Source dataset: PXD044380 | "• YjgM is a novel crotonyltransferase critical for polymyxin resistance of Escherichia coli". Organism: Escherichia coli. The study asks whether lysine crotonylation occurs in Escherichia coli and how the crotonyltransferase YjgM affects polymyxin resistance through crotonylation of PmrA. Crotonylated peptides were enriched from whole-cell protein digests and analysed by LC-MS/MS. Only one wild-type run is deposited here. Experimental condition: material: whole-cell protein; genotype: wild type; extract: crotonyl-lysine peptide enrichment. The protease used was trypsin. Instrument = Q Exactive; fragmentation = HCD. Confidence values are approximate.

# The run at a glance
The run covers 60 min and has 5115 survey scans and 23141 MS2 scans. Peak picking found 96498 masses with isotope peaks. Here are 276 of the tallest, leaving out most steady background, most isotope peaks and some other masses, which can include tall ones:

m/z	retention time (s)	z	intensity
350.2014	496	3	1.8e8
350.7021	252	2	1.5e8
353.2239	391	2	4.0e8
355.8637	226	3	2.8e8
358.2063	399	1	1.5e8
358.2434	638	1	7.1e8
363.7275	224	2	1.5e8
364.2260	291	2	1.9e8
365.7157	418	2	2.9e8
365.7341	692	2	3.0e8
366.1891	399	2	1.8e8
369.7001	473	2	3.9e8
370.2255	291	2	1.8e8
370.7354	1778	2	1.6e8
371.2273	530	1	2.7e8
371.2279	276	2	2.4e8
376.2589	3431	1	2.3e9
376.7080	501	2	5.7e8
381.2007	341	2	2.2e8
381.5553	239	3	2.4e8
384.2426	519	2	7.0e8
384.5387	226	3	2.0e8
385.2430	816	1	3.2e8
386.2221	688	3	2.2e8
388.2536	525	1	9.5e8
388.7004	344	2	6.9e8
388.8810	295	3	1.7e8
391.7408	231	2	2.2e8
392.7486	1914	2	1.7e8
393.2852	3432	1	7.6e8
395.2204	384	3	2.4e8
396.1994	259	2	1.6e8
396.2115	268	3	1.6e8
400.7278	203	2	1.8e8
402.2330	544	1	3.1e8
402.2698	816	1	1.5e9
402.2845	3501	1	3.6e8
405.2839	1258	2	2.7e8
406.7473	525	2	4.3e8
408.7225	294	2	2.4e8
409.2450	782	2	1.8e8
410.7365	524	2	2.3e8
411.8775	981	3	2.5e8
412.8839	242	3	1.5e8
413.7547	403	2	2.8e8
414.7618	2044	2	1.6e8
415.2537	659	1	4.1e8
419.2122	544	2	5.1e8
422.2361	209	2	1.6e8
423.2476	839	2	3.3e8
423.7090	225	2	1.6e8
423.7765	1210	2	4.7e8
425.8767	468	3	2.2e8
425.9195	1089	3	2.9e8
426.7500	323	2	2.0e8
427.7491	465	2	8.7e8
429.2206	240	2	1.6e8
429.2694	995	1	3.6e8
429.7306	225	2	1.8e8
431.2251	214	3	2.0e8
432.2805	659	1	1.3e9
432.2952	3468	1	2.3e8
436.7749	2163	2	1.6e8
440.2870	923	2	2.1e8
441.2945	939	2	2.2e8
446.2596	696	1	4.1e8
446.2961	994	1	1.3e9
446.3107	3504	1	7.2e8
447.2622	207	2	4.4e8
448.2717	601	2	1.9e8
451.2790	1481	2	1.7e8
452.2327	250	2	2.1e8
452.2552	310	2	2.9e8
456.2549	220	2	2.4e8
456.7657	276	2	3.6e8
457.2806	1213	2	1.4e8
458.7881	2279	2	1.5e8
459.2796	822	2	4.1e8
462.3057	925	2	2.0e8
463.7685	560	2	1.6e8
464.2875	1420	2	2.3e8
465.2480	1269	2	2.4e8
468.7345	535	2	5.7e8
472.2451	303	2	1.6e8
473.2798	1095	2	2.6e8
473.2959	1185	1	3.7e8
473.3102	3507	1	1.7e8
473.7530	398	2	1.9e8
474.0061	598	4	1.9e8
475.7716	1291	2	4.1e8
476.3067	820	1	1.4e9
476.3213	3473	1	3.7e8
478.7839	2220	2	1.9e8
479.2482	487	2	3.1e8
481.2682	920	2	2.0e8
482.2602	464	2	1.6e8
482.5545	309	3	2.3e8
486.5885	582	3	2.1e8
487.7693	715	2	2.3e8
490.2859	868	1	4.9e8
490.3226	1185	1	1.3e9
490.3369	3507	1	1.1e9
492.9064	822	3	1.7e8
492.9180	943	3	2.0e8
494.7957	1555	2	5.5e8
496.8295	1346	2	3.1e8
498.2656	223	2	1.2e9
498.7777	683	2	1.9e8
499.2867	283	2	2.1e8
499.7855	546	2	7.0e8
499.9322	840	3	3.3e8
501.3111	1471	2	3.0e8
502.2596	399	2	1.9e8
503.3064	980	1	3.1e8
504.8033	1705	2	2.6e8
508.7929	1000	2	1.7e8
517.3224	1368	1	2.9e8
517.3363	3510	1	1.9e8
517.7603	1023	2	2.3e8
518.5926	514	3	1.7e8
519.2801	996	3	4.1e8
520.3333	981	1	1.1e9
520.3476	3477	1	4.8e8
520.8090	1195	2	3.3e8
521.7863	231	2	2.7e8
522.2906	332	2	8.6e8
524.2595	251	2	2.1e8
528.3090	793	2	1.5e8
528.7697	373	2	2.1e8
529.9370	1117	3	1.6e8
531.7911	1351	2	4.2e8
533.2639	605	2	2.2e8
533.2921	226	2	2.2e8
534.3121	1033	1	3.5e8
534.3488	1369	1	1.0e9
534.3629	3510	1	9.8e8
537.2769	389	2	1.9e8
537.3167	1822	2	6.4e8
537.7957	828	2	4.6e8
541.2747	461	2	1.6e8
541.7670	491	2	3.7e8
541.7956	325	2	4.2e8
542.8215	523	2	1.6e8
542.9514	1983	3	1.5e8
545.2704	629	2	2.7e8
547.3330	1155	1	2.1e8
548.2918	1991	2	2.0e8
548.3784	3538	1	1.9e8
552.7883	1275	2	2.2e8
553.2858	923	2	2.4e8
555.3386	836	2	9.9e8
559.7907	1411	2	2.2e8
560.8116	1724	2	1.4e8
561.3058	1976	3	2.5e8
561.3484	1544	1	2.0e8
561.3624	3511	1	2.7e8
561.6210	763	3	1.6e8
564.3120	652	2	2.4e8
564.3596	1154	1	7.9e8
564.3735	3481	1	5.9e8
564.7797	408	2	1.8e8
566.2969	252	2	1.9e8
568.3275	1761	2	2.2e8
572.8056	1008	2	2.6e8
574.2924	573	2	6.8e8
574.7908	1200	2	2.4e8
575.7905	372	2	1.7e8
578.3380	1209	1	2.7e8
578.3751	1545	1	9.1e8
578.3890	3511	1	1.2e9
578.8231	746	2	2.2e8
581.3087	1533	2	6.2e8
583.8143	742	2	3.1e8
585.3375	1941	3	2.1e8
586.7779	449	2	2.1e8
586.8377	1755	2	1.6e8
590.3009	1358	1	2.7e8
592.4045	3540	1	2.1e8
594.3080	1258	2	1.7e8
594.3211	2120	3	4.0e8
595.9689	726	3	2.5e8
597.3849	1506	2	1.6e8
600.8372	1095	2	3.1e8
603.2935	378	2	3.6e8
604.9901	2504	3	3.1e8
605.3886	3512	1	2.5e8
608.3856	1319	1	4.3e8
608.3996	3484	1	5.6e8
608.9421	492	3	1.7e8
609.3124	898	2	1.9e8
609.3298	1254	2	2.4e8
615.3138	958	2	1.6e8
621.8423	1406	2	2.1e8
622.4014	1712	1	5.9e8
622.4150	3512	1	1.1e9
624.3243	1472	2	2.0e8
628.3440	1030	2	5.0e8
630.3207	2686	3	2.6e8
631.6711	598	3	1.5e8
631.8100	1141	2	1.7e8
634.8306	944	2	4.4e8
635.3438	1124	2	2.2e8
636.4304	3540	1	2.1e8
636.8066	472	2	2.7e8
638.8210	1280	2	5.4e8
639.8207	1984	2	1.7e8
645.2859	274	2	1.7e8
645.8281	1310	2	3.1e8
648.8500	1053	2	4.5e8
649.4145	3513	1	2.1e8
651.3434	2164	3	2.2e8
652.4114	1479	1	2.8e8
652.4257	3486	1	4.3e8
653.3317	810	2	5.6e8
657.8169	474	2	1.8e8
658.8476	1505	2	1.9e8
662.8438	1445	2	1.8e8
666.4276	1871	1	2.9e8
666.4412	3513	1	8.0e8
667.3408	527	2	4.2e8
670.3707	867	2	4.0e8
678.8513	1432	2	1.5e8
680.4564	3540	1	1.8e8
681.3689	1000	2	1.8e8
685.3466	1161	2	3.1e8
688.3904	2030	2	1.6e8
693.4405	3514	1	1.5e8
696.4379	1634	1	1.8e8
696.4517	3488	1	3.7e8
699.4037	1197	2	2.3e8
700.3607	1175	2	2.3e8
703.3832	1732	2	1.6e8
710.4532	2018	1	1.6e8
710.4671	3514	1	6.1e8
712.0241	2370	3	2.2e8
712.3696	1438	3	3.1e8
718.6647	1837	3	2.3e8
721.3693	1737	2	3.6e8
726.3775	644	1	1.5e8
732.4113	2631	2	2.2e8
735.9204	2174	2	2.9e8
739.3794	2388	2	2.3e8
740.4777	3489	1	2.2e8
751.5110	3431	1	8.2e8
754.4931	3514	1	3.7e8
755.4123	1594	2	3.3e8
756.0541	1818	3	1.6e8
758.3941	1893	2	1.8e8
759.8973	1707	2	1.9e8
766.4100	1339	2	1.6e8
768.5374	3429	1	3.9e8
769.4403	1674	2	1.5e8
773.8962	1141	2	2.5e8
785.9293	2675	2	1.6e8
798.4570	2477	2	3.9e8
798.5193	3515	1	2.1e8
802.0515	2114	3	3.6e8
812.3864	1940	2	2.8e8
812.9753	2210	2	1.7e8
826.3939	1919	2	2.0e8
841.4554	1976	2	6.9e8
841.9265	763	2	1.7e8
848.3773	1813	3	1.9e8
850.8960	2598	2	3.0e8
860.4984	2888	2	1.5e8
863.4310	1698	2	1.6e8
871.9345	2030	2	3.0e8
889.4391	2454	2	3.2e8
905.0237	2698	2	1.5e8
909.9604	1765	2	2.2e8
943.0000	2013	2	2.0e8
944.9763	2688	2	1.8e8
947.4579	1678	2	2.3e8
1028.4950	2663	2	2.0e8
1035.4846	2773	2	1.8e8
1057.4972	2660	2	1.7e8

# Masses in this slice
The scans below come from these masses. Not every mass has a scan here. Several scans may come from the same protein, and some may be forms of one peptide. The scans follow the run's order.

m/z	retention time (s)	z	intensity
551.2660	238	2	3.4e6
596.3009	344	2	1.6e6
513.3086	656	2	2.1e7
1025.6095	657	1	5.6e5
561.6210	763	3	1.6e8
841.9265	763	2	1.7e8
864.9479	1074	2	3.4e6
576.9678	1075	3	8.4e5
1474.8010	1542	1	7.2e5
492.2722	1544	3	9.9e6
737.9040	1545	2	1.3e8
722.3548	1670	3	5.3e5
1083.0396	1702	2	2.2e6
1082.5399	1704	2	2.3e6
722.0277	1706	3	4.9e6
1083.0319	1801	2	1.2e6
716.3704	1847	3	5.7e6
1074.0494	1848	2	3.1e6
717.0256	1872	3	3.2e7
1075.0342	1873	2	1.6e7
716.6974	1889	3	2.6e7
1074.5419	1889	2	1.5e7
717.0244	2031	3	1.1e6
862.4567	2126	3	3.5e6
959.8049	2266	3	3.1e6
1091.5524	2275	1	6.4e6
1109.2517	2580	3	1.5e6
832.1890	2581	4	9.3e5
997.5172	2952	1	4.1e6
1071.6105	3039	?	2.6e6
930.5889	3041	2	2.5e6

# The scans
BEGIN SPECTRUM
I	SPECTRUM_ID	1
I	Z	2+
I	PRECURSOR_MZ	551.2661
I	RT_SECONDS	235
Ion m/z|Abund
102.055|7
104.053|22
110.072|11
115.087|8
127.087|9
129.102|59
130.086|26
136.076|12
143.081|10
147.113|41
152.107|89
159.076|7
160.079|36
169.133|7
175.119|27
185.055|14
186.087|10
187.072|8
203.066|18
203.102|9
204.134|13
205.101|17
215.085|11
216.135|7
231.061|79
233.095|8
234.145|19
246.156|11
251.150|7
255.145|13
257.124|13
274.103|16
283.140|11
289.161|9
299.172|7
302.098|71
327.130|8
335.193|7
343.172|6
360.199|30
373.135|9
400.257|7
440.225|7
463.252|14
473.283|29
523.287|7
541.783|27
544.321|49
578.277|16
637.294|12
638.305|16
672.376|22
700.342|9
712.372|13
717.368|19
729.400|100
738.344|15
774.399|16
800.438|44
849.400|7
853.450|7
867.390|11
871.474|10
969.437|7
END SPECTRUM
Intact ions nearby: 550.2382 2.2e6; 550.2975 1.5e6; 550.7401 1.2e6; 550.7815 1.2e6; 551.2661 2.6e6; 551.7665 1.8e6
Best candidate: DDAAGQAIANR
Certainty: 0.99
Annotated peaks: y1 at 175.119, y2 at 289.161, y3 at 360.199, y4 at 473.283, y5 at 544.321, y6 at 672.376, y7 at 729.400, y8 at 800.438, y9 at 871.474, b2 at 231.061, b3 at 302.098, b4 at 373.135, y3-NH3 at 343.172, y7-NH3 at 712.372, a2 at 203.066, a3 at 274.103, internal AA-CO at 115.087, internal AA at 143.081, internal DA-CO at 159.076, internal GQ at 186.087, internal DA at 187.072, internal AGQ at 257.124, internal IAN at 299.172

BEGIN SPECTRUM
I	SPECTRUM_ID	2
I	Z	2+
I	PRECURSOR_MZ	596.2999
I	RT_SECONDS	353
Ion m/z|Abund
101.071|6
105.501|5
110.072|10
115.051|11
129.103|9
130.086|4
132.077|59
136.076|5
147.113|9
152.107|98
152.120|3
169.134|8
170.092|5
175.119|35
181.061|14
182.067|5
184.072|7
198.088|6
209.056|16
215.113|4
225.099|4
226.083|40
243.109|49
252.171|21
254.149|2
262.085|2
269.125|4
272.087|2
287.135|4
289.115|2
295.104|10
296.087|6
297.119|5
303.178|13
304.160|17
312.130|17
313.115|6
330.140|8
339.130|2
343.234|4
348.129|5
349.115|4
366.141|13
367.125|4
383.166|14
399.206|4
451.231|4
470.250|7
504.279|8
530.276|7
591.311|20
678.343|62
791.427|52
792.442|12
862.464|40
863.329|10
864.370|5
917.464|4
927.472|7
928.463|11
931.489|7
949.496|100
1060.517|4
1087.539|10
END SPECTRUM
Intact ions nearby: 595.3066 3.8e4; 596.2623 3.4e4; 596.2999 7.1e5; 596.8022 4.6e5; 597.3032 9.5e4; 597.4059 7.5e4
Best candidate: NQSALSSSIER
Certainty: 0.99
Annotated peaks: y1 at 175.119, y2 at 304.160, y4 at 504.279, y5 at 591.311, y6 at 678.343, y7 at 791.427, y8 at 862.464, y9 at 949.496, b2 at 243.109, b3 at 330.140, y2-NH3 at 287.135, y9-H2O at 931.489, y10-H2O++ at 530.276, b2-H2O at 225.099, b2-NH3 at 226.083, b3-H2O at 312.130, b3-NH3 at 313.115, b4-H2O at 383.166, a2 at 215.113, Q immonium at 101.071

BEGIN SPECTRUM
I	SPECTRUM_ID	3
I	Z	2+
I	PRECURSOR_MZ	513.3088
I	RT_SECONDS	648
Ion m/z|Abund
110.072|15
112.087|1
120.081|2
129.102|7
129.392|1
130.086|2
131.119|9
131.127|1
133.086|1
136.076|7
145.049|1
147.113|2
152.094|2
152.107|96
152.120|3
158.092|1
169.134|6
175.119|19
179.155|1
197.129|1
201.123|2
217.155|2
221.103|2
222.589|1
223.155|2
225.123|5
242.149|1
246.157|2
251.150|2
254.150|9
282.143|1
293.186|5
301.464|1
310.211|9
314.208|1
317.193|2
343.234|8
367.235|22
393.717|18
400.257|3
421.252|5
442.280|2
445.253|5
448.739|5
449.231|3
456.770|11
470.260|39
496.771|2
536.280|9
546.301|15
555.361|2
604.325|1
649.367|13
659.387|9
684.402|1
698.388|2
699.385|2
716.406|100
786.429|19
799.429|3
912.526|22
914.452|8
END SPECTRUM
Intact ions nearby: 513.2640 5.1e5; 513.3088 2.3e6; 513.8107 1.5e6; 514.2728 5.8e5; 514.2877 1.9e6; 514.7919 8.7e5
Best candidate: IK[+68.0262]GLTQAAR
Certainty: 0.90
Annotated peaks: y1 at 175.119, y2 at 246.157, y3 at 317.193, y4 at 445.253, y5 at 546.301, y6 at 659.387, y7 at 716.406, y8 at 912.526, y8++ at 456.770, b2 at 310.211, b3 at 367.235, y1-NH3 at 158.092, y7-NH3 at 699.385, b2-NH3 at 293.186, internal K[+68.0262]G at 254.150, R-NH3 immonium at 112.087

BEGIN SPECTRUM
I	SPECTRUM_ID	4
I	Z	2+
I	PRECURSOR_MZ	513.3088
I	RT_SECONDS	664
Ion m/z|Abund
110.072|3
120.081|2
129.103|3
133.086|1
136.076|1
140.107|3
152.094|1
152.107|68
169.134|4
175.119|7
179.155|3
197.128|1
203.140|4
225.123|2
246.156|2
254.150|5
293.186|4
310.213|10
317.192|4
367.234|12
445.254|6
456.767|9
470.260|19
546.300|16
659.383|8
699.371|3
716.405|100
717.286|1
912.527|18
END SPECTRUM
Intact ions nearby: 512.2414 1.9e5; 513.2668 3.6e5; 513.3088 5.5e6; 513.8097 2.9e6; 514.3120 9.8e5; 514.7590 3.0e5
The same precursor as scan 3 and at about the same time. The peaks in common include that scan's y2, y3, y4, y5, y6, y7, y8 and y8++.
Best candidate: IK[+68.0262]GLTQAAR
Certainty: 0.90
Annotated peaks: y1 at 175.119, y2 at 246.156, y3 at 317.192, y4 at 445.254, y5 at 546.300, y6 at 659.383, y7 at 716.405, y8 at 912.527, y8++ at 456.767, b2 at 310.213, b3 at 367.234, b2-NH3 at 293.186, internal K[+68.0262]G at 254.150

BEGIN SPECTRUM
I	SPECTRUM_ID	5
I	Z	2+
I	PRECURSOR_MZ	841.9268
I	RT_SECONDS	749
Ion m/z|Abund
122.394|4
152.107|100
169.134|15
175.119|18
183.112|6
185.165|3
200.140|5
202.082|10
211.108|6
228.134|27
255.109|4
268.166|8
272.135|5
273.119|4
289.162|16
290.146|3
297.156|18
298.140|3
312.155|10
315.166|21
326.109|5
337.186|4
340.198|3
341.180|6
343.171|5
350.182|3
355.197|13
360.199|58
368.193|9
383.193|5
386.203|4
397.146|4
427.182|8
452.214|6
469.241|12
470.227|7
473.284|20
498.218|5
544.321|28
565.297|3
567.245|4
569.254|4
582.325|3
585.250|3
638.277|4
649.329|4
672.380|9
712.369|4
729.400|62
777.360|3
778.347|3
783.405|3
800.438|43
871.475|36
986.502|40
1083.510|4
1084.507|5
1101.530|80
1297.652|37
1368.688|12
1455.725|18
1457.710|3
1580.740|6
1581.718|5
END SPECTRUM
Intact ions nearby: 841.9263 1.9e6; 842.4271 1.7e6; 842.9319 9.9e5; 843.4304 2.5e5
Relative to scan 1, the neutral mass is about 581.32 Da heavier. The peaks in common include scan 1's y2, y3, y4, y5, y6, y7, y8 and y9.
Best candidate: INSAK[+68.0262]DDAAGQAIANR
Certainty: 0.99
Annotated peaks: y1 at 175.119, y2 at 289.162, y3 at 360.199, y4 at 473.284, y5 at 544.321, y6 at 672.380, y7 at 729.400, y8 at 800.438, y9 at 871.475, y10 at 986.502, y11 at 1101.530, y12 at 1297.652, y12++ at 649.329, y13 at 1368.688, y14 at 1455.725, b2 at 228.134, b3 at 315.166, b4 at 386.203, b5 at 582.325, y2-NH3 at 272.135, y3-NH3 at 343.171, y7-NH3 at 712.369, y8-NH3 at 783.405, y11-H2O at 1083.510, y11-NH3 at 1084.507, b2-NH3 at 211.108, b3-H2O at 297.156, b3-NH3 at 298.140, b4-H2O at 368.193, b5-NH3 at 565.297, a2 at 200.140, internal NS at 202.082, internal NSA-H2O at 255.109, internal AK[+68.0262] at 268.166, internal NSA at 273.119, internal K[+68.0262]D at 312.155, internal SAK[+68.0262]-H2O at 337.186, internal SAK[+68.0262] at 355.197, internal AK[+68.0262]D at 383.193, internal K[+68.0262]DD at 427.182, internal NSAK[+68.0262] at 469.241, internal SAK[+68.0262]D at 470.227, internal AK[+68.0262]DD at 498.218

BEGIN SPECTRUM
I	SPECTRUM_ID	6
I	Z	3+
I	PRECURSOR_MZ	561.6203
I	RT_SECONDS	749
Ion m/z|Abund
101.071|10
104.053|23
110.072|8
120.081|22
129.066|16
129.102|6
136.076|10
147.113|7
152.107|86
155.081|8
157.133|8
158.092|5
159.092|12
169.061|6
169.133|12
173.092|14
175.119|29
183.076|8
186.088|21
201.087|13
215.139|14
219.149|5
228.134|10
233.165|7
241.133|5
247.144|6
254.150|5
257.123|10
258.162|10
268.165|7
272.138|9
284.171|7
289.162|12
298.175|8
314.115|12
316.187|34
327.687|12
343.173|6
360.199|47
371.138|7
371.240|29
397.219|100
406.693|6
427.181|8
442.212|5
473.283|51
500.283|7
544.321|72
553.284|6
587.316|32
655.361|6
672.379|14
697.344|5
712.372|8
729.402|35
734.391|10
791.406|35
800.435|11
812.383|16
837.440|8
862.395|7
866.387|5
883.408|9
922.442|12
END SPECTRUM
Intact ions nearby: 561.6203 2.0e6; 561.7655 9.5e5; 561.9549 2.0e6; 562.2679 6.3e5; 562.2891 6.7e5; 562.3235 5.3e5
The same neutral mass as scan 5, at another charge and at about the same time. Recurring here: scan 5's y1, y2, y3, y4, y5, y6, y7 and y8.
Best candidate: INSAK[+68.0262]DDAAGQAIANR
Certainty: 0.99
Annotated peaks: y1 at 175.119, y2 at 289.162, y3 at 360.199, y4 at 473.283, y5 at 544.321, y6 at 672.379, y7 at 729.402, y8 at 800.435, b2 at 228.134, b7 at 812.383, b7++ at 406.693, b8 at 883.408, b8++ at 442.212, y1-NH3 at 158.092, y2-NH3 at 272.138, y3-NH3 at 343.173, y7-NH3 at 712.372, b8-NH3 at 866.387, internal AGQ at 257.123, internal K[+68.0262]DD at 427.181, Q immonium at 101.071

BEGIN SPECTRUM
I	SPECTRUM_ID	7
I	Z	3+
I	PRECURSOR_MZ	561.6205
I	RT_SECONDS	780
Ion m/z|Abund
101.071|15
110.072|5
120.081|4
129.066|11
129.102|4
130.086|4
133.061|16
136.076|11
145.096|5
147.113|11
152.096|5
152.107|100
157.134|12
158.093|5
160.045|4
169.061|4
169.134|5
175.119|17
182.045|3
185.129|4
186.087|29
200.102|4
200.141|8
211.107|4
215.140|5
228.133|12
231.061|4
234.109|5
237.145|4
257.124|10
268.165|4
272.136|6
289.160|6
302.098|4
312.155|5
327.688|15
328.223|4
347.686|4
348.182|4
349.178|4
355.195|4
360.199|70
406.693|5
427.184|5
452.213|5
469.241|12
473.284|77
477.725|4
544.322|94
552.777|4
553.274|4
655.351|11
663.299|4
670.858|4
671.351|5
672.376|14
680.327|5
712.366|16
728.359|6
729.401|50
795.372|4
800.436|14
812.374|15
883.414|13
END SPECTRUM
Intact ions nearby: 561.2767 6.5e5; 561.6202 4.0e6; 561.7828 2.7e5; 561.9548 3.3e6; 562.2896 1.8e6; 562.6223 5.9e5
The same precursor as scan 6. Recurring here: that scan's y1, y2, y3, y4, y5, y6, y7 and y8.
Best candidate: INSAK[+68.0262]DDAAGQAIANR
Certainty: 0.99
Annotated peaks: y1 at 175.119, y2 at 289.160, y3 at 360.199, y4 at 473.284, y4++ at 237.145, y5 at 544.322, y6 at 672.376, y7 at 729.401, y8 at 800.436, y14++ at 728.359, b2 at 228.133, b6++ at 349.178, b7 at 812.374, b7++ at 406.693, b8 at 883.414, b9++ at 477.725, y1-NH3 at 158.093, y2-NH3 at 272.136, y6-NH3 at 655.351, y7-NH3 at 712.366, b2-NH3 at 211.107, b6-NH3 at 680.327, a2 at 200.141, internal AG at 129.066, internal AI-CO at 157.134, internal AI at 185.129, internal GQ at 186.087, internal QA at 200.102, internal DD at 231.061, internal AGQ at 257.124, internal AK[+68.0262] at 268.165, internal DDA at 302.098, internal K[+68.0262]D at 312.155, internal SAK[+68.0262] at 355.195, internal K[+68.0262]DD at 427.184, internal NSAK[+68.0262] at 469.241, Q immonium at 101.071

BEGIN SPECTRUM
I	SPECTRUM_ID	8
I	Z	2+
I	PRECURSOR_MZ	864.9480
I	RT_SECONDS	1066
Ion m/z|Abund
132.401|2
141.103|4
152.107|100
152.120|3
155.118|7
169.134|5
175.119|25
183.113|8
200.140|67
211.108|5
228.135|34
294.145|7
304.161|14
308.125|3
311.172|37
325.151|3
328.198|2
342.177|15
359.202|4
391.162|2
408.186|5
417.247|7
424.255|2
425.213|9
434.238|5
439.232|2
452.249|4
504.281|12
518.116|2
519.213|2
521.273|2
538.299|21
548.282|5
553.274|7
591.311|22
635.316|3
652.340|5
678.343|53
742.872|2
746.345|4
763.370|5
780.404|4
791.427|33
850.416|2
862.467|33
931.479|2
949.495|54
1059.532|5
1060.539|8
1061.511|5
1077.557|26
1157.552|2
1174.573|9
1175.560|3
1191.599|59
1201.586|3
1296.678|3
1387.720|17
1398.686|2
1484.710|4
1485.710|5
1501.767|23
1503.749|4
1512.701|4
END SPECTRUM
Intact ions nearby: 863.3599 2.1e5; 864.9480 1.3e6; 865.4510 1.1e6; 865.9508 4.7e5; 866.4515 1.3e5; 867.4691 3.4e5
Against scan 2, the neutral mass is about 537.30 Da heavier. Recurring here: scan 2's y1, y2, y4, y5, y6, y7, y8 and y9. Shifted by that mass: scan 2's b2 to 780.404 (b6 here).
Best candidate: NINK[+68.0262]NQSALSSSIER
Certainty: 0.90
Annotated peaks: y1 at 175.119, y2 at 304.161, y3 at 417.247, y4 at 504.281, y5 at 591.311, y6 at 678.343, y7 at 791.427, y8 at 862.467, y9 at 949.495, y10 at 1077.557, y11 at 1191.599, y12 at 1387.720, y13 at 1501.767, b2 at 228.135, b3 at 342.177, b4 at 538.299, b5 at 652.340, b6 at 780.404, y9-H2O at 931.479, y11-NH3 at 1174.573, y13-NH3++ at 742.872, b2-NH3 at 211.108, b3-NH3 at 325.151, b4-NH3 at 521.273, b5-NH3 at 635.316, b6-NH3 at 763.370, b7-H2O++ at 425.213, a2 at 200.140, internal NK[+68.0262] at 311.172, internal INK[+68.0262] at 424.255, internal K[+68.0262]NQ at 439.232, internal NK[+68.0262]NQ at 553.274

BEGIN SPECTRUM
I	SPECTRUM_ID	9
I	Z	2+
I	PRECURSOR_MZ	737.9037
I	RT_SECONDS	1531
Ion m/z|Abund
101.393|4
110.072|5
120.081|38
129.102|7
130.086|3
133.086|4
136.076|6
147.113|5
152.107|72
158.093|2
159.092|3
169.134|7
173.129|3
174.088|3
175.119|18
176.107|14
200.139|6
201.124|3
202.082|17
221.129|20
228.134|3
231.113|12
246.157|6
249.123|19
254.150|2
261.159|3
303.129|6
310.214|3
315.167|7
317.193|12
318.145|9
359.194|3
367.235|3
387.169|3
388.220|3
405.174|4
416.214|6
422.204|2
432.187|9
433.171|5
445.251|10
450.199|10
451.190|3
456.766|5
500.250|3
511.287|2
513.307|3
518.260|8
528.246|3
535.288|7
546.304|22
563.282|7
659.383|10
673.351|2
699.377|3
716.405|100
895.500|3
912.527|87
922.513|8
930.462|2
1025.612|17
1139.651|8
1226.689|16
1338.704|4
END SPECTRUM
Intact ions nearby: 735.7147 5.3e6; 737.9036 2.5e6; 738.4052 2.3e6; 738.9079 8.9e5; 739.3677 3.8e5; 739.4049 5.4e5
Against scan 3, this peptide measures about 449.19 Da heavier. The peaks in common include that scan's y2, y3, y4, y5, y6, y7, y8 and y8++.
Best candidate: FTSNIK[+68.0262]GLTQAAR
Certainty: 0.99
Annotated peaks: y1 at 175.119, y2 at 246.157, y3 at 317.193, y4 at 445.251, y5 at 546.304, y6 at 659.383, y7 at 716.405, y8 at 912.527, y8++ at 456.766, y9 at 1025.612, y9++ at 513.307, y10 at 1139.651, y11 at 1226.689, b2 at 249.123, b4 at 450.199, b5 at 563.282, y1-NH3 at 158.093, y7-NH3 at 699.377, y8-NH3 at 895.500, b2-H2O at 231.113, b3-H2O at 318.145, b4-H2O at 432.187, b4-NH3 at 433.171, a2 at 221.129, a4 at 422.204, a5 at 535.288, internal SN-CO at 174.088, internal NI-CO at 200.139, internal SN at 202.082, internal NI at 228.134, internal K[+68.0262]G at 254.150, internal TSN at 303.129, internal IK[+68.0262] at 310.214, internal SNI at 315.167, internal IK[+68.0262]G at 367.235, internal TSNI at 416.214, internal SNIK[+68.0262] at 511.287, F immonium at 120.081

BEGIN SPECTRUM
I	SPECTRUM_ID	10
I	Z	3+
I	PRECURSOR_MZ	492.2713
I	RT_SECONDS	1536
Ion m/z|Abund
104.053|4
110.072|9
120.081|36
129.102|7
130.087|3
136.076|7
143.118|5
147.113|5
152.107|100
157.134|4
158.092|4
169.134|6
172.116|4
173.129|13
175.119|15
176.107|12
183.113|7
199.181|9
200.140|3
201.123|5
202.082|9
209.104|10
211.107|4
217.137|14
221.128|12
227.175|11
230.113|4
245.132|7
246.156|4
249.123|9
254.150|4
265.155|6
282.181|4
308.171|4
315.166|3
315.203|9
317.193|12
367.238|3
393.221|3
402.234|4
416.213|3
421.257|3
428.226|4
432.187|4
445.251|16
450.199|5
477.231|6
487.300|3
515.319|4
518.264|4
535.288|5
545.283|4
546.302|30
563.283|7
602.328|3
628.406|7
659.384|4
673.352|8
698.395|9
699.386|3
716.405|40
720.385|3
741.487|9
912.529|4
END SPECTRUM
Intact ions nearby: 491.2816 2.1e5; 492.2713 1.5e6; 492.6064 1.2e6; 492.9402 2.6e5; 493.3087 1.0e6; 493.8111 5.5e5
Same neutral mass as scan 9, at another charge and at about the same time. Recurring here: scan 9's y1, y2, y3, y4, y5, y6, y7 and y8.
Best candidate: FTSNIK[+68.0262]GLTQAAR
Certainty: 0.99
Annotated peaks: y1 at 175.119, y2 at 246.156, y3 at 317.193, y4 at 445.251, y5 at 546.302, y6 at 659.384, y7 at 716.405, y8 at 912.529, b2 at 249.123, b4 at 450.199, b5 at 563.283, y1-NH3 at 158.092, y4-NH3 at 428.226, y7-H2O at 698.395, b4-H2O at 432.187, a2 at 221.128, a5 at 535.288, internal SNI at 315.166, internal TSNI at 416.213, F immonium at 120.081

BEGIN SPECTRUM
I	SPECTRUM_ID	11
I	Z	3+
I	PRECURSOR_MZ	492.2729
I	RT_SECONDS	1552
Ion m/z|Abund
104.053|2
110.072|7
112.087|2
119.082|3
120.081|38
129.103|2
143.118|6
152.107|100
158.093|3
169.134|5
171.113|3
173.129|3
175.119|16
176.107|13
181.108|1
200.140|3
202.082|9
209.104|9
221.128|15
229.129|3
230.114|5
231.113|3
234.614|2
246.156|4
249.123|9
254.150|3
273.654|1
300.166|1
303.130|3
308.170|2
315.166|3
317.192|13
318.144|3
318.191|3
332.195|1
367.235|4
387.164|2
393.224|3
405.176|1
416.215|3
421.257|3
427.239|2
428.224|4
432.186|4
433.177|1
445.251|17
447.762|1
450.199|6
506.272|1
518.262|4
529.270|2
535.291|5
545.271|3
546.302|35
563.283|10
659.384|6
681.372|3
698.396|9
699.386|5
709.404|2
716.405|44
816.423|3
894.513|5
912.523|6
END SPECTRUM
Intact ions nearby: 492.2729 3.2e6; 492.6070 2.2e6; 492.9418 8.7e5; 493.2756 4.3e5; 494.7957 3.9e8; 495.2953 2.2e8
Same neutral mass as scan 9, in a different charge state and at about the same time. The peaks in common include scan 9's y1, y2, y3, y4, y5, y6, y7 and y8.
Best candidate: FTSNIK[+68.0262]GLTQAAR
Certainty: 0.99
Annotated peaks: y1 at 175.119, y2 at 246.156, y3 at 317.192, y4 at 445.251, y5 at 546.302, y5++ at 273.654, y6 at 659.384, y7 at 716.405, y8 at 912.523, b2 at 249.123, b4 at 450.199, b5 at 563.283, b7 at 816.423, y1-NH3 at 158.093, y2-NH3 at 229.129, y3-NH3 at 300.166, y4-H2O at 427.239, y4-NH3 at 428.224, y5-NH3 at 529.270, y7-H2O at 698.396, y8-H2O at 894.513, y8-H2O++ at 447.762, b2-H2O at 231.113, b3-H2O at 318.144, b4-H2O at 432.186, b4-NH3 at 433.177, b5-H2O at 545.271, a2 at 221.128, a5 at 535.291, internal GL-CO at 143.118, internal GL at 171.113, internal SN at 202.082, internal TQ at 230.114, internal K[+68.0262]G at 254.150, internal TSN at 303.130, internal SNI at 315.166, internal IK[+68.0262]G at 367.235, internal TSNI at 416.215, R-NH3 immonium at 112.087, F immonium at 120.081

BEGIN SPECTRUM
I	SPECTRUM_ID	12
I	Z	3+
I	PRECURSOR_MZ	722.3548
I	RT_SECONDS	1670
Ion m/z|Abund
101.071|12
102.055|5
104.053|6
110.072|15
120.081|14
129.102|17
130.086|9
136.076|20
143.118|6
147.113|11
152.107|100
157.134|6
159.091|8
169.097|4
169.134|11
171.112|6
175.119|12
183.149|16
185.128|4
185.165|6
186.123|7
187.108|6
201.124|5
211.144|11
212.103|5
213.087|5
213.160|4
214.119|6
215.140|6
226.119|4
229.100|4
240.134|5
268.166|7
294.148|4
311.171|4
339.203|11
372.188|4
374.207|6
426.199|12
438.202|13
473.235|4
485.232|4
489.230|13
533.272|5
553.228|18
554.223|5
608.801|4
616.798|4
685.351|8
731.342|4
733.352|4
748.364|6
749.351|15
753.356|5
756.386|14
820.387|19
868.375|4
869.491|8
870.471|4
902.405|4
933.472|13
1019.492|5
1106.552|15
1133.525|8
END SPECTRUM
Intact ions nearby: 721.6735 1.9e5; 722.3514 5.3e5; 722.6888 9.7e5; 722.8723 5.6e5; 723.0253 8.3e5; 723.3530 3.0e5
Best candidate: VSGQTQFN[+0.9840]GVNVLAK[+68.0262]DGSM[+15.9949]K
Certainty: 0.80
Not ruled out: VSGQTQFNGVN[+0.9840]VLAK[+68.0262]DGSM[+15.9949]K (prob. 0.05)
Annotated peaks for the first candidate: y1 at 147.113, y2 at 294.148, y4 at 438.202, y5 at 553.228, y6 at 749.351, y7 at 820.387, y8 at 933.472, b2 at 187.108, b4 at 372.188, b5 at 473.235, b7 at 748.364, b11 at 1133.525, y1-H2O at 129.102, y1-NH3 at 130.086, y5-CH4SO at 489.230, y6-CH4SO at 685.351, y7-CH4SO at 756.386, b2-H2O at 169.097, b3-H2O at 226.119, b7-NH3 at 731.342, b9-H2O at 902.405, Q immonium at 101.071, M immonium at 104.053, F immonium at 120.081

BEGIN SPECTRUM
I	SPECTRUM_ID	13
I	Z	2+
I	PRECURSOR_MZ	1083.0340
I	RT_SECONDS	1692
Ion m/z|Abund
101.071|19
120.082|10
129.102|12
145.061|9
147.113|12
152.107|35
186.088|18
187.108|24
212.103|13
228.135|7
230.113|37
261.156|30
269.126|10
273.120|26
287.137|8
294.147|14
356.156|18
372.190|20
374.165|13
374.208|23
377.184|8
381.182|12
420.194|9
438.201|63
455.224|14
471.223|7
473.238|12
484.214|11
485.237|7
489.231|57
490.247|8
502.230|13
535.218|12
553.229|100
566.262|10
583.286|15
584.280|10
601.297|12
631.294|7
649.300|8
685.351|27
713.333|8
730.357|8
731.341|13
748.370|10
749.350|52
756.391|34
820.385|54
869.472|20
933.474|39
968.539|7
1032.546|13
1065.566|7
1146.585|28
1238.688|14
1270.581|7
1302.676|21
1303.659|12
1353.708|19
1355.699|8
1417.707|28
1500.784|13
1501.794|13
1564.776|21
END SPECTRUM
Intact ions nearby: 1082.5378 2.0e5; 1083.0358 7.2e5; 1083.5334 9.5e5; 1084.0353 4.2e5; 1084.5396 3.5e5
Best candidate: VSGQTQFN[+0.9840]GVNVLAK[+68.0262]DGSM[+15.9949]K
Certainty: 0.90
Annotated peaks: y1 at 147.113, y2 at 294.147, y3 at 381.182, y4 at 438.201, y5 at 553.229, y6 at 749.350, y7 at 820.385, y8 at 933.474, y9 at 1032.546, y10 at 1146.585, y12 at 1302.676, y13 at 1417.707, y14 at 1564.776, b2 at 187.108, b4 at 372.190, b5 at 473.238, b6 at 601.297, b7 at 748.370, y1-H2O at 129.102, y4-CH4SO at 374.208, y4-H2O at 420.194, y5-CH4SO at 489.231, y5-H2O at 535.218, y6-CH4SO at 685.351, y7-CH4SO at 756.391, y8-CH4SO at 869.472, y9-CH4SO at 968.539, y13-CH4SO at 1353.708, y14-CH4SO at 1500.784, b5-H2O at 455.224, b6-H2O at 583.286, b7-H2O at 730.357, b7-NH3 at 731.341, internal SG at 145.061, internal GQ at 186.088, internal QT-H2O at 212.103, internal QT at 230.113, internal GQT-H2O at 269.126, internal SGQ at 273.120, internal GQT at 287.137, internal SGQT at 374.165, internal TQF at 377.184, Q immonium at 101.071, F immonium at 120.082, y14-CH4SO 13C at 1501.794

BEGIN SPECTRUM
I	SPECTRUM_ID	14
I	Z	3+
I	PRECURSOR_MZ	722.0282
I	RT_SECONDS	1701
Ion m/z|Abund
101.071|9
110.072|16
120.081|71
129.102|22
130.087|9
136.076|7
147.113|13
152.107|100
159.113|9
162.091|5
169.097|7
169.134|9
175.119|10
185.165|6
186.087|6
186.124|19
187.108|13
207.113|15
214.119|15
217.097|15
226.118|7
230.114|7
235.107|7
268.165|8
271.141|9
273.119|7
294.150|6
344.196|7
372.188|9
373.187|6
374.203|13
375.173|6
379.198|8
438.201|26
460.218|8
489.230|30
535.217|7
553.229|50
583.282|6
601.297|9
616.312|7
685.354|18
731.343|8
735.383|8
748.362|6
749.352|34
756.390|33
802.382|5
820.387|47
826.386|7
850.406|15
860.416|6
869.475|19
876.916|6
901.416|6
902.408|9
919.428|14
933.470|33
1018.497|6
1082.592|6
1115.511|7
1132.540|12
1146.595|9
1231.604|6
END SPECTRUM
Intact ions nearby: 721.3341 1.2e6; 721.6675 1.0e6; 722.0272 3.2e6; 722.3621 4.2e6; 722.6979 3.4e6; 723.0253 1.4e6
Against scan 13, this peptide measures about 0.99 Da lighter. The peaks in common include scan 13's b7, y1, y2, y4, y5, y6, y7 and y8.
Best candidate: VSGQTQFNGVNVLAK[+68.0262]DGSM[+15.9949]K
Certainty: 0.99
Annotated peaks: y1 at 147.113, y2 at 294.150, y4 at 438.201, y5 at 553.229, y6 at 749.352, y7 at 820.387, y8 at 933.470, b2 at 187.108, b4 at 372.188, b6 at 601.297, b7 at 748.362, b9 at 919.428, b10 at 1018.497, b11 at 1132.540, b12 at 1231.604, y1-H2O at 129.102, y1-NH3 at 130.087, y4-CH4SO at 374.203, y5-CH4SO at 489.230, y5-H2O at 535.217, y6-CH4SO at 685.354, y7-CH4SO at 756.390, y7-H2O at 802.382, y8-CH4SO at 869.475, y10-CH4SO at 1082.592, b2-H2O at 169.097, b3-H2O at 226.118, b6-H2O at 583.282, b7-NH3 at 731.343, b9-H2O at 901.416, b9-NH3 at 902.408, b11-NH3 at 1115.511, a2 at 159.113, internal GQ at 186.087, internal VN-CO at 186.124, internal VN at 214.119, internal QT at 230.114, internal AK[+68.0262] at 268.165, internal NGV at 271.141, internal SGQ at 273.119, Q immonium at 101.071, F immonium at 120.081

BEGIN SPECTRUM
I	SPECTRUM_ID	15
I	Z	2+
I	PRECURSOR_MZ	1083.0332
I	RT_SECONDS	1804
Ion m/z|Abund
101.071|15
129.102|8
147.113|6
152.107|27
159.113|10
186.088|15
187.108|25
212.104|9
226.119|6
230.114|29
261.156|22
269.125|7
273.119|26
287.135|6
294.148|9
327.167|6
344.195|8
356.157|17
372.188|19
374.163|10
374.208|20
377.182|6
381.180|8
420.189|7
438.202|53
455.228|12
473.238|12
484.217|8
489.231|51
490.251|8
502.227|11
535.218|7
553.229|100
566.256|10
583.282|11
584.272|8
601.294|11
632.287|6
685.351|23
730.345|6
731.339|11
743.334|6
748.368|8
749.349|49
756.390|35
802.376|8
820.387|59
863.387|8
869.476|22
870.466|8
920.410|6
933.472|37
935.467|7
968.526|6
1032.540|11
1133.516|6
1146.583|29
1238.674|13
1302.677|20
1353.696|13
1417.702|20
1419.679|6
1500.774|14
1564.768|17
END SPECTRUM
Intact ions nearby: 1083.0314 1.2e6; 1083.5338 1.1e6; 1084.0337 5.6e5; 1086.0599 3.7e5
Same precursor as scan 13, but 2 min later. Recurring here: that scan's y6, y7, y8, y9, y10, y12, y13 and y14.
Best candidate: VSGQTQFN[+0.9840]GVNVLAK[+68.0262]DGSM[+15.9949]K
Certainty: 0.90
Annotated peaks: y1 at 147.113, y2 at 294.148, y3 at 381.180, y4 at 438.202, y5 at 553.229, y6 at 749.349, y7 at 820.387, y8 at 933.472, y9 at 1032.540, y10 at 1146.583, y12 at 1302.677, y13 at 1417.702, y14 at 1564.768, b2 at 187.108, b4 at 372.188, b5 at 473.238, b6 at 601.294, b7 at 748.368, b8 at 863.387, b9 at 920.410, b11 at 1133.516, y1-H2O at 129.102, y4-H2O at 420.189, y5-CH4SO at 489.231, y5-H2O at 535.218, y6-CH4SO at 685.351, y7-CH4SO at 756.390, y7-H2O at 802.376, y8-CH4SO at 869.476, y12-CH4SO at 1238.674, y13-CH4SO at 1353.696, y14-CH4SO at 1500.774, b3-H2O at 226.119, b5-H2O at 455.228, b6-H2O at 583.282, b6-NH3 at 584.272, b7-H2O at 730.345, b7-NH3 at 731.339, a2 at 159.113, a4 at 344.195, internal GQ at 186.088, internal QT-H2O at 212.104, internal QT at 230.114, internal GQT-H2O at 269.125, internal SGQ at 273.119, internal GQT at 287.135, internal TQF at 377.182, Q immonium at 101.071

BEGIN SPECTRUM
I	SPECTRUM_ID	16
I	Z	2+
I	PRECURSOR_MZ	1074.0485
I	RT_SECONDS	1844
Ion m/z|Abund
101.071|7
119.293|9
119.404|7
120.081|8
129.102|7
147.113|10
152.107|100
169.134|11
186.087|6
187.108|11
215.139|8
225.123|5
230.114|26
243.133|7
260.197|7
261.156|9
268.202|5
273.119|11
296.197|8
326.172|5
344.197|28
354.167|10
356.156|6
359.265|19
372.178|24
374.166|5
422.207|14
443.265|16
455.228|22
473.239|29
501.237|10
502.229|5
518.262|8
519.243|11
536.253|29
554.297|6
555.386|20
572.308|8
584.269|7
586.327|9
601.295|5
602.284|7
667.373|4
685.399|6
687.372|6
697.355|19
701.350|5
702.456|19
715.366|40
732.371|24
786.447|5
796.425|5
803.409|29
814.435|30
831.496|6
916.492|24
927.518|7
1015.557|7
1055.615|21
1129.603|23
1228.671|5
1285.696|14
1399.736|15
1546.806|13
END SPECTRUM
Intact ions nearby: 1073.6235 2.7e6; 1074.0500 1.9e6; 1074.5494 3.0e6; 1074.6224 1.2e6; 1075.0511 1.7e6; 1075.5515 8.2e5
Best candidate: VSGQTQFNGVNVLAK[+68.0262]NGSMK
Certainty: 0.99
Annotated peaks: y1 at 147.113, y4 at 422.207, y5 at 536.253, y6 at 732.371, y7 at 803.409, y8 at 916.492, y9 at 1015.557, y10 at 1129.603, y11 at 1228.671, y12 at 1285.696, y13 at 1399.736, y14 at 1546.806, b2 at 187.108, b5 at 473.239, b6 at 601.295, y1-H2O at 129.102, b5-H2O at 455.228, b6-NH3 at 584.269, internal SGQ at 273.119, internal SGQT at 374.166, Q immonium at 101.071, F immonium at 120.081

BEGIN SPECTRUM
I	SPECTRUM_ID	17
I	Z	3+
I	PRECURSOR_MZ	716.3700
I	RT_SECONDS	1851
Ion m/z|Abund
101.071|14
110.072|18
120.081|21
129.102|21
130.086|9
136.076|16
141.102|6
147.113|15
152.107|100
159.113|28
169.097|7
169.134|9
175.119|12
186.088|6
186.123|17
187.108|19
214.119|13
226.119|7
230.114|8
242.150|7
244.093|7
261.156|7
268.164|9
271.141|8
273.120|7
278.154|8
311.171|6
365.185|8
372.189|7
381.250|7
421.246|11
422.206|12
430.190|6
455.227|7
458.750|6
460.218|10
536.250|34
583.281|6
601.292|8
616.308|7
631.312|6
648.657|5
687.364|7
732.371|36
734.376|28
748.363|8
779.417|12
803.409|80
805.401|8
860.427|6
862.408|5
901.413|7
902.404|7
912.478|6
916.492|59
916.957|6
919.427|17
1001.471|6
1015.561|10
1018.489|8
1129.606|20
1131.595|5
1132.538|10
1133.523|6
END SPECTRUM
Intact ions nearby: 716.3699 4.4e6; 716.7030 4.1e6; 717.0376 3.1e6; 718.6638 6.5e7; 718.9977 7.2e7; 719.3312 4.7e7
Same neutral mass as scan 16, at another charge and at about the same time. Recurring here: scan 16's y1, y4, y5, y6, y7, y8, y9 and y10.
Best candidate: VSGQTQFNGVNVLAK[+68.0262]NGSMK
Certainty: 0.99
Annotated peaks: y1 at 147.113, y2 at 278.154, y3 at 365.185, y4 at 422.206, y5 at 536.250, y6 at 732.371, y7 at 803.409, y8 at 916.492, y8++ at 458.750, y9 at 1015.561, y10 at 1129.606, b2 at 187.108, b4 at 372.189, b6 at 601.292, b7 at 748.363, b8 at 862.408, b9 at 919.427, b10 at 1018.489, b11 at 1132.538, y1-H2O at 129.102, y1-NH3 at 130.086, b2-H2O at 169.097, b3-H2O at 226.119, b5-H2O at 455.227, b6-H2O at 583.281, b9-H2O at 901.413, b9-NH3 at 902.404, b10-NH3 at 1001.471, a2 at 159.113, internal GQ at 186.088, internal VN-CO at 186.123, internal VN at 214.119, internal QT at 230.114, internal AK[+68.0262] at 268.164, internal NGV at 271.141, internal SGQ at 273.120, internal K[+68.0262]N at 311.171, internal LAK[+68.0262] at 381.250, Q immonium at 101.071, F immonium at 120.081

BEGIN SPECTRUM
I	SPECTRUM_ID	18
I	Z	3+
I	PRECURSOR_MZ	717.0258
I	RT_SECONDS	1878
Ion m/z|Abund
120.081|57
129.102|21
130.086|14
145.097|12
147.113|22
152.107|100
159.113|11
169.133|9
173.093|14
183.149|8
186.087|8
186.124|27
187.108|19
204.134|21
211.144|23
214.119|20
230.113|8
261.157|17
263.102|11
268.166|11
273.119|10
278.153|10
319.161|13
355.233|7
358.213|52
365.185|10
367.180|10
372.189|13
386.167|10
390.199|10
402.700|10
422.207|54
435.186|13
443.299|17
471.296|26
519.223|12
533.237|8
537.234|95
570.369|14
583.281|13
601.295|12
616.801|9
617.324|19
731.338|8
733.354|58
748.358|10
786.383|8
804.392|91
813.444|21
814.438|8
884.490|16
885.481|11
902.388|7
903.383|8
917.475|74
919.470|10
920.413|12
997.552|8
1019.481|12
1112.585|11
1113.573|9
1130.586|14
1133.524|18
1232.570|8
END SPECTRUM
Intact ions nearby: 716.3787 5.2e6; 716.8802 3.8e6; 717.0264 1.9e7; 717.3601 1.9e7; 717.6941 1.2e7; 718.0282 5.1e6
Relative to scan 15, this peptide measures about 16.00 Da lighter. Shared peaks include scan 15's b2, b4, b6, b7, b9, b11 and y1. Moved by the same mass: that scan's y2 to 278.153, y3 to 365.185, y4 to 422.207, y5 to 537.234, y6 to 733.354.
Best candidate: VSGQTQFN[+0.9840]GVNVLAK[+68.0262]DGSMK
Certainty: 0.90
Annotated peaks: y1 at 147.113, y2 at 278.153, y3 at 365.185, y4 at 422.207, y5 at 537.234, y6 at 733.354, y6++ at 367.180, y7 at 804.392, y7++ at 402.700, y8 at 917.475, y10 at 1130.586, b2 at 187.108, b4 at 372.189, b6 at 601.295, b7 at 748.358, b9 at 920.413, b10 at 1019.481, b11 at 1133.524, y1-H2O at 129.102, y1-NH3 at 130.086, y5-H2O at 519.223, y7-H2O at 786.383, y10-H2O at 1112.585, b6-H2O at 583.281, b7-NH3 at 731.338, b9-NH3 at 903.383, a2 at 159.113, internal GQ at 186.087, internal VN-CO at 186.124, internal VN at 214.119, internal QT at 230.113, internal FN[+0.9840] at 263.102, internal AK[+68.0262] at 268.166, internal SGQ at 273.119, internal N[+0.9840]GVN at 386.167, F immonium at 120.081

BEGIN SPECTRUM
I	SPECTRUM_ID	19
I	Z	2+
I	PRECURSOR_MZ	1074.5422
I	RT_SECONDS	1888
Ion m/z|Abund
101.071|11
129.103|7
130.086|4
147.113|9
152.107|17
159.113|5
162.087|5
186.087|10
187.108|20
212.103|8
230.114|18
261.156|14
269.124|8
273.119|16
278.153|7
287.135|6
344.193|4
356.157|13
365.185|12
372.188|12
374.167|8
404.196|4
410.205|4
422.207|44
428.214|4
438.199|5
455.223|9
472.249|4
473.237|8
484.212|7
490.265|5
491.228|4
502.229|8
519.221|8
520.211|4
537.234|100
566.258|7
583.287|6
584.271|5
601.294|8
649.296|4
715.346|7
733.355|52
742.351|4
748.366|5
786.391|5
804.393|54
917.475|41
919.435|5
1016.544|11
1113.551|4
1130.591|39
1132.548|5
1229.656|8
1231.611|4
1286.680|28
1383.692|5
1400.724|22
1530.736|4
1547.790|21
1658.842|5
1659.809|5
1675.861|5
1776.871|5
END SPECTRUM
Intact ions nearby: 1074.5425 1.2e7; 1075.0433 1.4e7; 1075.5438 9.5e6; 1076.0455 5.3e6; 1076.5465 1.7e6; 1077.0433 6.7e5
Relative to scan 18, this peptide measures about 0.99 Da lighter. The peaks in common include scan 18's y2, y3, y4, y5, y6, y7, y8 and y10. Moved by the same mass: that scan's b9 to 919.435, b11 to 1132.548.
Best candidate: VSGQTQFNGVNVLAK[+68.0262]DGSMK
Certainty: 0.99
Annotated peaks: y1 at 147.113, y2 at 278.153, y3 at 365.185, y4 at 422.207, y5 at 537.234, y6 at 733.355, y7 at 804.393, y8 at 917.475, y9 at 1016.544, y10 at 1130.591, y11 at 1229.656, y12 at 1286.680, y13 at 1400.724, y14 at 1547.790, y15 at 1675.861, b2 at 187.108, b4 at 372.188, b5 at 473.237, b6 at 601.294, b7 at 748.366, b9 at 919.435, b11 at 1132.548, b12 at 1231.611, y1-H2O at 129.103, y1-NH3 at 130.086, y4-H2O at 404.196, y5-H2O at 519.221, y5-NH3 at 520.211, y6-H2O at 715.346, y13-NH3 at 1383.692, b5-H2O at 455.223, b6-H2O at 583.287, b6-NH3 at 584.271, a2 at 159.113, a4 at 344.193, internal GQ at 186.087, internal QT-H2O at 212.103, internal QT at 230.114, internal GQT-H2O at 269.124, internal SGQ at 273.119, internal GQT at 287.135, internal SGQT at 374.167, internal TQFN at 491.228, Q immonium at 101.071

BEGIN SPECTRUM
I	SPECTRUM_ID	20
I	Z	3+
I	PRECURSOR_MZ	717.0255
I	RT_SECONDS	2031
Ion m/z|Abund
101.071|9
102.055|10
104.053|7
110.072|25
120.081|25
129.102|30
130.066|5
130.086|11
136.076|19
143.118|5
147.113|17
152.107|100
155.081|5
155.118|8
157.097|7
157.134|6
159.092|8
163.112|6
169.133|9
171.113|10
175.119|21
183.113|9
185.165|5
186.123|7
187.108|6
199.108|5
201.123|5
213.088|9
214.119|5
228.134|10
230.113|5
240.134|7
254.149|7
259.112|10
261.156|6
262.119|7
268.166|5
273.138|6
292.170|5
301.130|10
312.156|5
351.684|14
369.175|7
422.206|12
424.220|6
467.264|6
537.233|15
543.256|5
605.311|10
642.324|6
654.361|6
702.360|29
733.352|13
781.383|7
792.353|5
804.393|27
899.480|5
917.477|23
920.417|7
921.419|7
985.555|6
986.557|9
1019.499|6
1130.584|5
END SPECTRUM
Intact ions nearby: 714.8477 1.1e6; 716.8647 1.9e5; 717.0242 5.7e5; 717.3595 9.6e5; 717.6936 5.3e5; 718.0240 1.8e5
Best candidate: VSGQTQFN[+0.9840]GVNVLAK[+68.0262]DGSMK
Certainty: 0.35
Annotated peaks: y1 at 147.113, y4 at 422.206, y5 at 537.233, y6 at 733.352, y7 at 804.393, y8 at 917.477, y10 at 1130.584, b2 at 187.108, b9 at 920.417, y1-H2O at 129.102, y1-NH3 at 130.086, internal K[+68.0262]DG at 369.175, Q immonium at 101.071, M immonium at 104.053, F immonium at 120.081, b9 13C at 921.419

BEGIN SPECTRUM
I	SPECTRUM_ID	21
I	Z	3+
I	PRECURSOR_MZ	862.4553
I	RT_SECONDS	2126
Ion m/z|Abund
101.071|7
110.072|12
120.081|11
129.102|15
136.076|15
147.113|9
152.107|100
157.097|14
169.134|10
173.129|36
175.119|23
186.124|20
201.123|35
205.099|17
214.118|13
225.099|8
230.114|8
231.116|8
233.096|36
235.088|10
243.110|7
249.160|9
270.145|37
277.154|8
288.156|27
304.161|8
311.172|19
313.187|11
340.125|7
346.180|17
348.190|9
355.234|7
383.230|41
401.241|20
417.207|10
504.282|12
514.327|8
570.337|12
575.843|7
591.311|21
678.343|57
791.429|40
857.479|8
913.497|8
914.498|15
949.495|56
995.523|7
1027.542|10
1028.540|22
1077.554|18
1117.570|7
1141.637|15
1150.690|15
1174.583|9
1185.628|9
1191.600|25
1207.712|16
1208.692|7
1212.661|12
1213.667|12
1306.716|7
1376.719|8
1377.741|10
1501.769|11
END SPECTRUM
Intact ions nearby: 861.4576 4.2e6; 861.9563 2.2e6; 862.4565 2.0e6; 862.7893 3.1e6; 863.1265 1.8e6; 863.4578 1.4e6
Against scan 8, the neutral mass is about 856.46 Da heavier. The peaks in common include scan 8's y4, y5, y6, y7, y9, y10, y11 and y13.
Best candidate: SLSLITQNNINK[+68.0262]NQSALSSSIER
Certainty: 0.90
Annotated peaks: y1 at 175.119, y2 at 304.161, y4 at 504.282, y5 at 591.311, y6 at 678.343, y7 at 791.429, y9 at 949.495, y10 at 1077.554, y11 at 1191.600, y13 at 1501.769, b2 at 201.123, b3 at 288.156, b4 at 401.241, b5 at 514.327, b8 at 857.479, y11-NH3 at 1174.583, b3-H2O at 270.145, b4-H2O at 383.230, b12-NH3 at 1377.741, a2 at 173.129, internal TQ at 230.114, internal QN at 243.110, internal NK[+68.0262] at 311.172, Q immonium at 101.071

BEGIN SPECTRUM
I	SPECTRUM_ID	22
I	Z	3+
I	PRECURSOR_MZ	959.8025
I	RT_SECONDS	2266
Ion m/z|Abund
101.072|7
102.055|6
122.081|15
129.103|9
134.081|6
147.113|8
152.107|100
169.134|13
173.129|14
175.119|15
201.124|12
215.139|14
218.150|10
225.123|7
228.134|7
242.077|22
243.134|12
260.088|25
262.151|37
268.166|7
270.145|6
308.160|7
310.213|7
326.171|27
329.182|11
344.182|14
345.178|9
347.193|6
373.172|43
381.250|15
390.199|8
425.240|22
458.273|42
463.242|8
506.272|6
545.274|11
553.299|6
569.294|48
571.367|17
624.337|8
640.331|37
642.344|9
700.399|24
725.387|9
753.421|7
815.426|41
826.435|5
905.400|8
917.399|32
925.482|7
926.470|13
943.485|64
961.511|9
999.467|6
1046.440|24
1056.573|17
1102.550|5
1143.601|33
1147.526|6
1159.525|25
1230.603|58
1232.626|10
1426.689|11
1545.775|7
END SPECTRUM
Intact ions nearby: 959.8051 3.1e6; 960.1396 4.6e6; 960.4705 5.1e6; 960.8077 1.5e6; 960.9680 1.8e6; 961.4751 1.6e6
Best candidate: ELTVQATTGTNSESDLSSIQDEIK[+68.0262]SR
Certainty: 0.99
Annotated peaks: y1 at 175.119, y2 at 262.151, y3 at 458.273, y5 at 700.399, y6 at 815.426, y7 at 943.485, y8 at 1056.573, y9 at 1143.601, y13 at 1545.775, b2 at 243.134, b3 at 344.182, b6 at 642.344, y7-H2O at 925.482, y7-H2O++ at 463.242, b2-H2O at 225.123, b3-H2O at 326.171, b4-H2O at 425.240, b5-H2O at 553.299, b6-H2O at 624.337, b7-H2O at 725.387, b8-H2O at 826.435, a1 at 102.055, a2 at 215.139, internal TV-CO at 173.129, internal TV at 201.124, internal VQ at 228.134, internal IK[+68.0262] at 310.213, internal TVQ at 329.182, Q immonium at 101.072

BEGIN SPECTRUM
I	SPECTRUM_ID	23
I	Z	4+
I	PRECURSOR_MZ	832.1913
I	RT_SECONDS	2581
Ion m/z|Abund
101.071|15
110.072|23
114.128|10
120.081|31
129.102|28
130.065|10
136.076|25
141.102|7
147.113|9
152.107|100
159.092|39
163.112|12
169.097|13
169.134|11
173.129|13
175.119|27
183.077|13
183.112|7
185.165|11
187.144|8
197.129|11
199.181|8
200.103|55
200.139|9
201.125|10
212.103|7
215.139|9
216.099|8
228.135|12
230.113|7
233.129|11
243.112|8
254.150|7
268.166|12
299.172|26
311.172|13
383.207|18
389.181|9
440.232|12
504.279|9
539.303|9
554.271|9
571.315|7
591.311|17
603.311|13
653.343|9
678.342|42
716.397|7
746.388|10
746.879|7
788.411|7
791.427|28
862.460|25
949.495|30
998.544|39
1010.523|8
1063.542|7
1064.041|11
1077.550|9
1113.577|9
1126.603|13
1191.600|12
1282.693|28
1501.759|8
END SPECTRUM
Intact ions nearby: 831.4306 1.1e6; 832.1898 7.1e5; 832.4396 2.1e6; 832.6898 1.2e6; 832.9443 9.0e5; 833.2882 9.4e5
Compared with scan 21, this peptide measures about 740.39 Da heavier. The peaks in common include scan 21's y4, y5, y6, y7, y9, y10, y11 and y13.
Best candidate: AQVINTNSLSLITQNNINK[+68.0262]NQSALSSSIER
Certainty: 0.90
Annotated peaks: y1 at 175.119, y4 at 504.279, y5 at 591.311, y6 at 678.342, y7 at 791.427, y8 at 862.460, y9 at 949.495, y10 at 1077.550, y11 at 1191.600, y13 at 1501.759, b2 at 200.103, b3 at 299.172, b2-NH3 at 183.077, b10-H2O at 1010.523, Q immonium at 101.071

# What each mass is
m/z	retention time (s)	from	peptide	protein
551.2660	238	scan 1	DDAAGQAIANR	fliC
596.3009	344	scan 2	NQSALSSSIER	fliC
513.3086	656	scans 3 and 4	IK[+68.0262]GLTQAAR	fliC
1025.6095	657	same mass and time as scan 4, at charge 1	IK[+68.0262]GLTQAAR	fliC
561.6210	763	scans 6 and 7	INSAK[+68.0262]DDAAGQAIANR	fliC
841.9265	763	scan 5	INSAK[+68.0262]DDAAGQAIANR	fliC
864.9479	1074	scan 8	NINK[+68.0262]NQSALSSSIER	fliC
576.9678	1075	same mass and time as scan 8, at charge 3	NINK[+68.0262]NQSALSSSIER	fliC
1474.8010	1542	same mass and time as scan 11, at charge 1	FTSNIK[+68.0262]GLTQAAR	fliC
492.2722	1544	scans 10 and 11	FTSNIK[+68.0262]GLTQAAR	fliC
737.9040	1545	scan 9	FTSNIK[+68.0262]GLTQAAR	fliC
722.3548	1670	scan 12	VSGQTQFN[+0.9840]GVNVLAK[+68.0262]DGSM[+15.9949]K (uncertain)	fliC (or a close relative)
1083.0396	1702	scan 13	VSGQTQFN[+0.9840]GVNVLAK[+68.0262]DGSM[+15.9949]K	fliC (or a close relative)
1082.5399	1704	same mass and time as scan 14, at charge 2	VSGQTQFNGVNVLAK[+68.0262]DGSM[+15.9949]K	fliC (or a close relative)
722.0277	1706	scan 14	VSGQTQFNGVNVLAK[+68.0262]DGSM[+15.9949]K	fliC (or a close relative)
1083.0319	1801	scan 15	VSGQTQFN[+0.9840]GVNVLAK[+68.0262]DGSM[+15.9949]K	fliC (or a close relative)
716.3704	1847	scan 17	VSGQTQFNGVNVLAK[+68.0262]NGSMK	fliC
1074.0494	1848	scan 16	VSGQTQFNGVNVLAK[+68.0262]NGSMK	fliC
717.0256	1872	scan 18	VSGQTQFN[+0.9840]GVNVLAK[+68.0262]DGSMK	fliC (or a close relative)
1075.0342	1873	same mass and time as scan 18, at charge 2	VSGQTQFN[+0.9840]GVNVLAK[+68.0262]DGSMK	fliC (or a close relative)
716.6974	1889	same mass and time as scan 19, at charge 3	VSGQTQFNGVNVLAK[+68.0262]DGSMK	fliC (or a close relative)
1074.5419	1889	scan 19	VSGQTQFNGVNVLAK[+68.0262]DGSMK	fliC (or a close relative)
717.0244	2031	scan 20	VSGQTQFN[+0.9840]GVNVLAK[+68.0262]DGSMK (only a guess)	fliC (or a close relative), if the peptide is right
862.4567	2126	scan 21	SLSLITQNNINK[+68.0262]NQSALSSSIER	fliC
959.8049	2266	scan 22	ELTVQATTGTNSESDLSSIQDEIK[+68.0262]SR	fliC
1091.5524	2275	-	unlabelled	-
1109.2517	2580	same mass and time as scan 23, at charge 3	AQVINTNSLSLITQNNINK[+68.0262]NQSALSSSIER	fliC
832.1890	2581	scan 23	AQVINTNSLSLITQNNINK[+68.0262]NQSALSSSIER	fliC
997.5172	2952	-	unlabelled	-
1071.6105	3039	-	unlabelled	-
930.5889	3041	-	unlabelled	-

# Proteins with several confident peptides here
- Scans 1, 2, 3, 4, 5, 6, 7, 8, 9, 10, 11, 12, 13, 14, 15, 16, 17, 18, 19, 21, 22 and 23: 11 peptides of Flagellin (fliC, P04949). These scans cover residues 2-31, 38-66, 94-119 and 126-145 of its 498 residues. 1 of the peptides could also come from a close relative. Scan 20 may belong here too.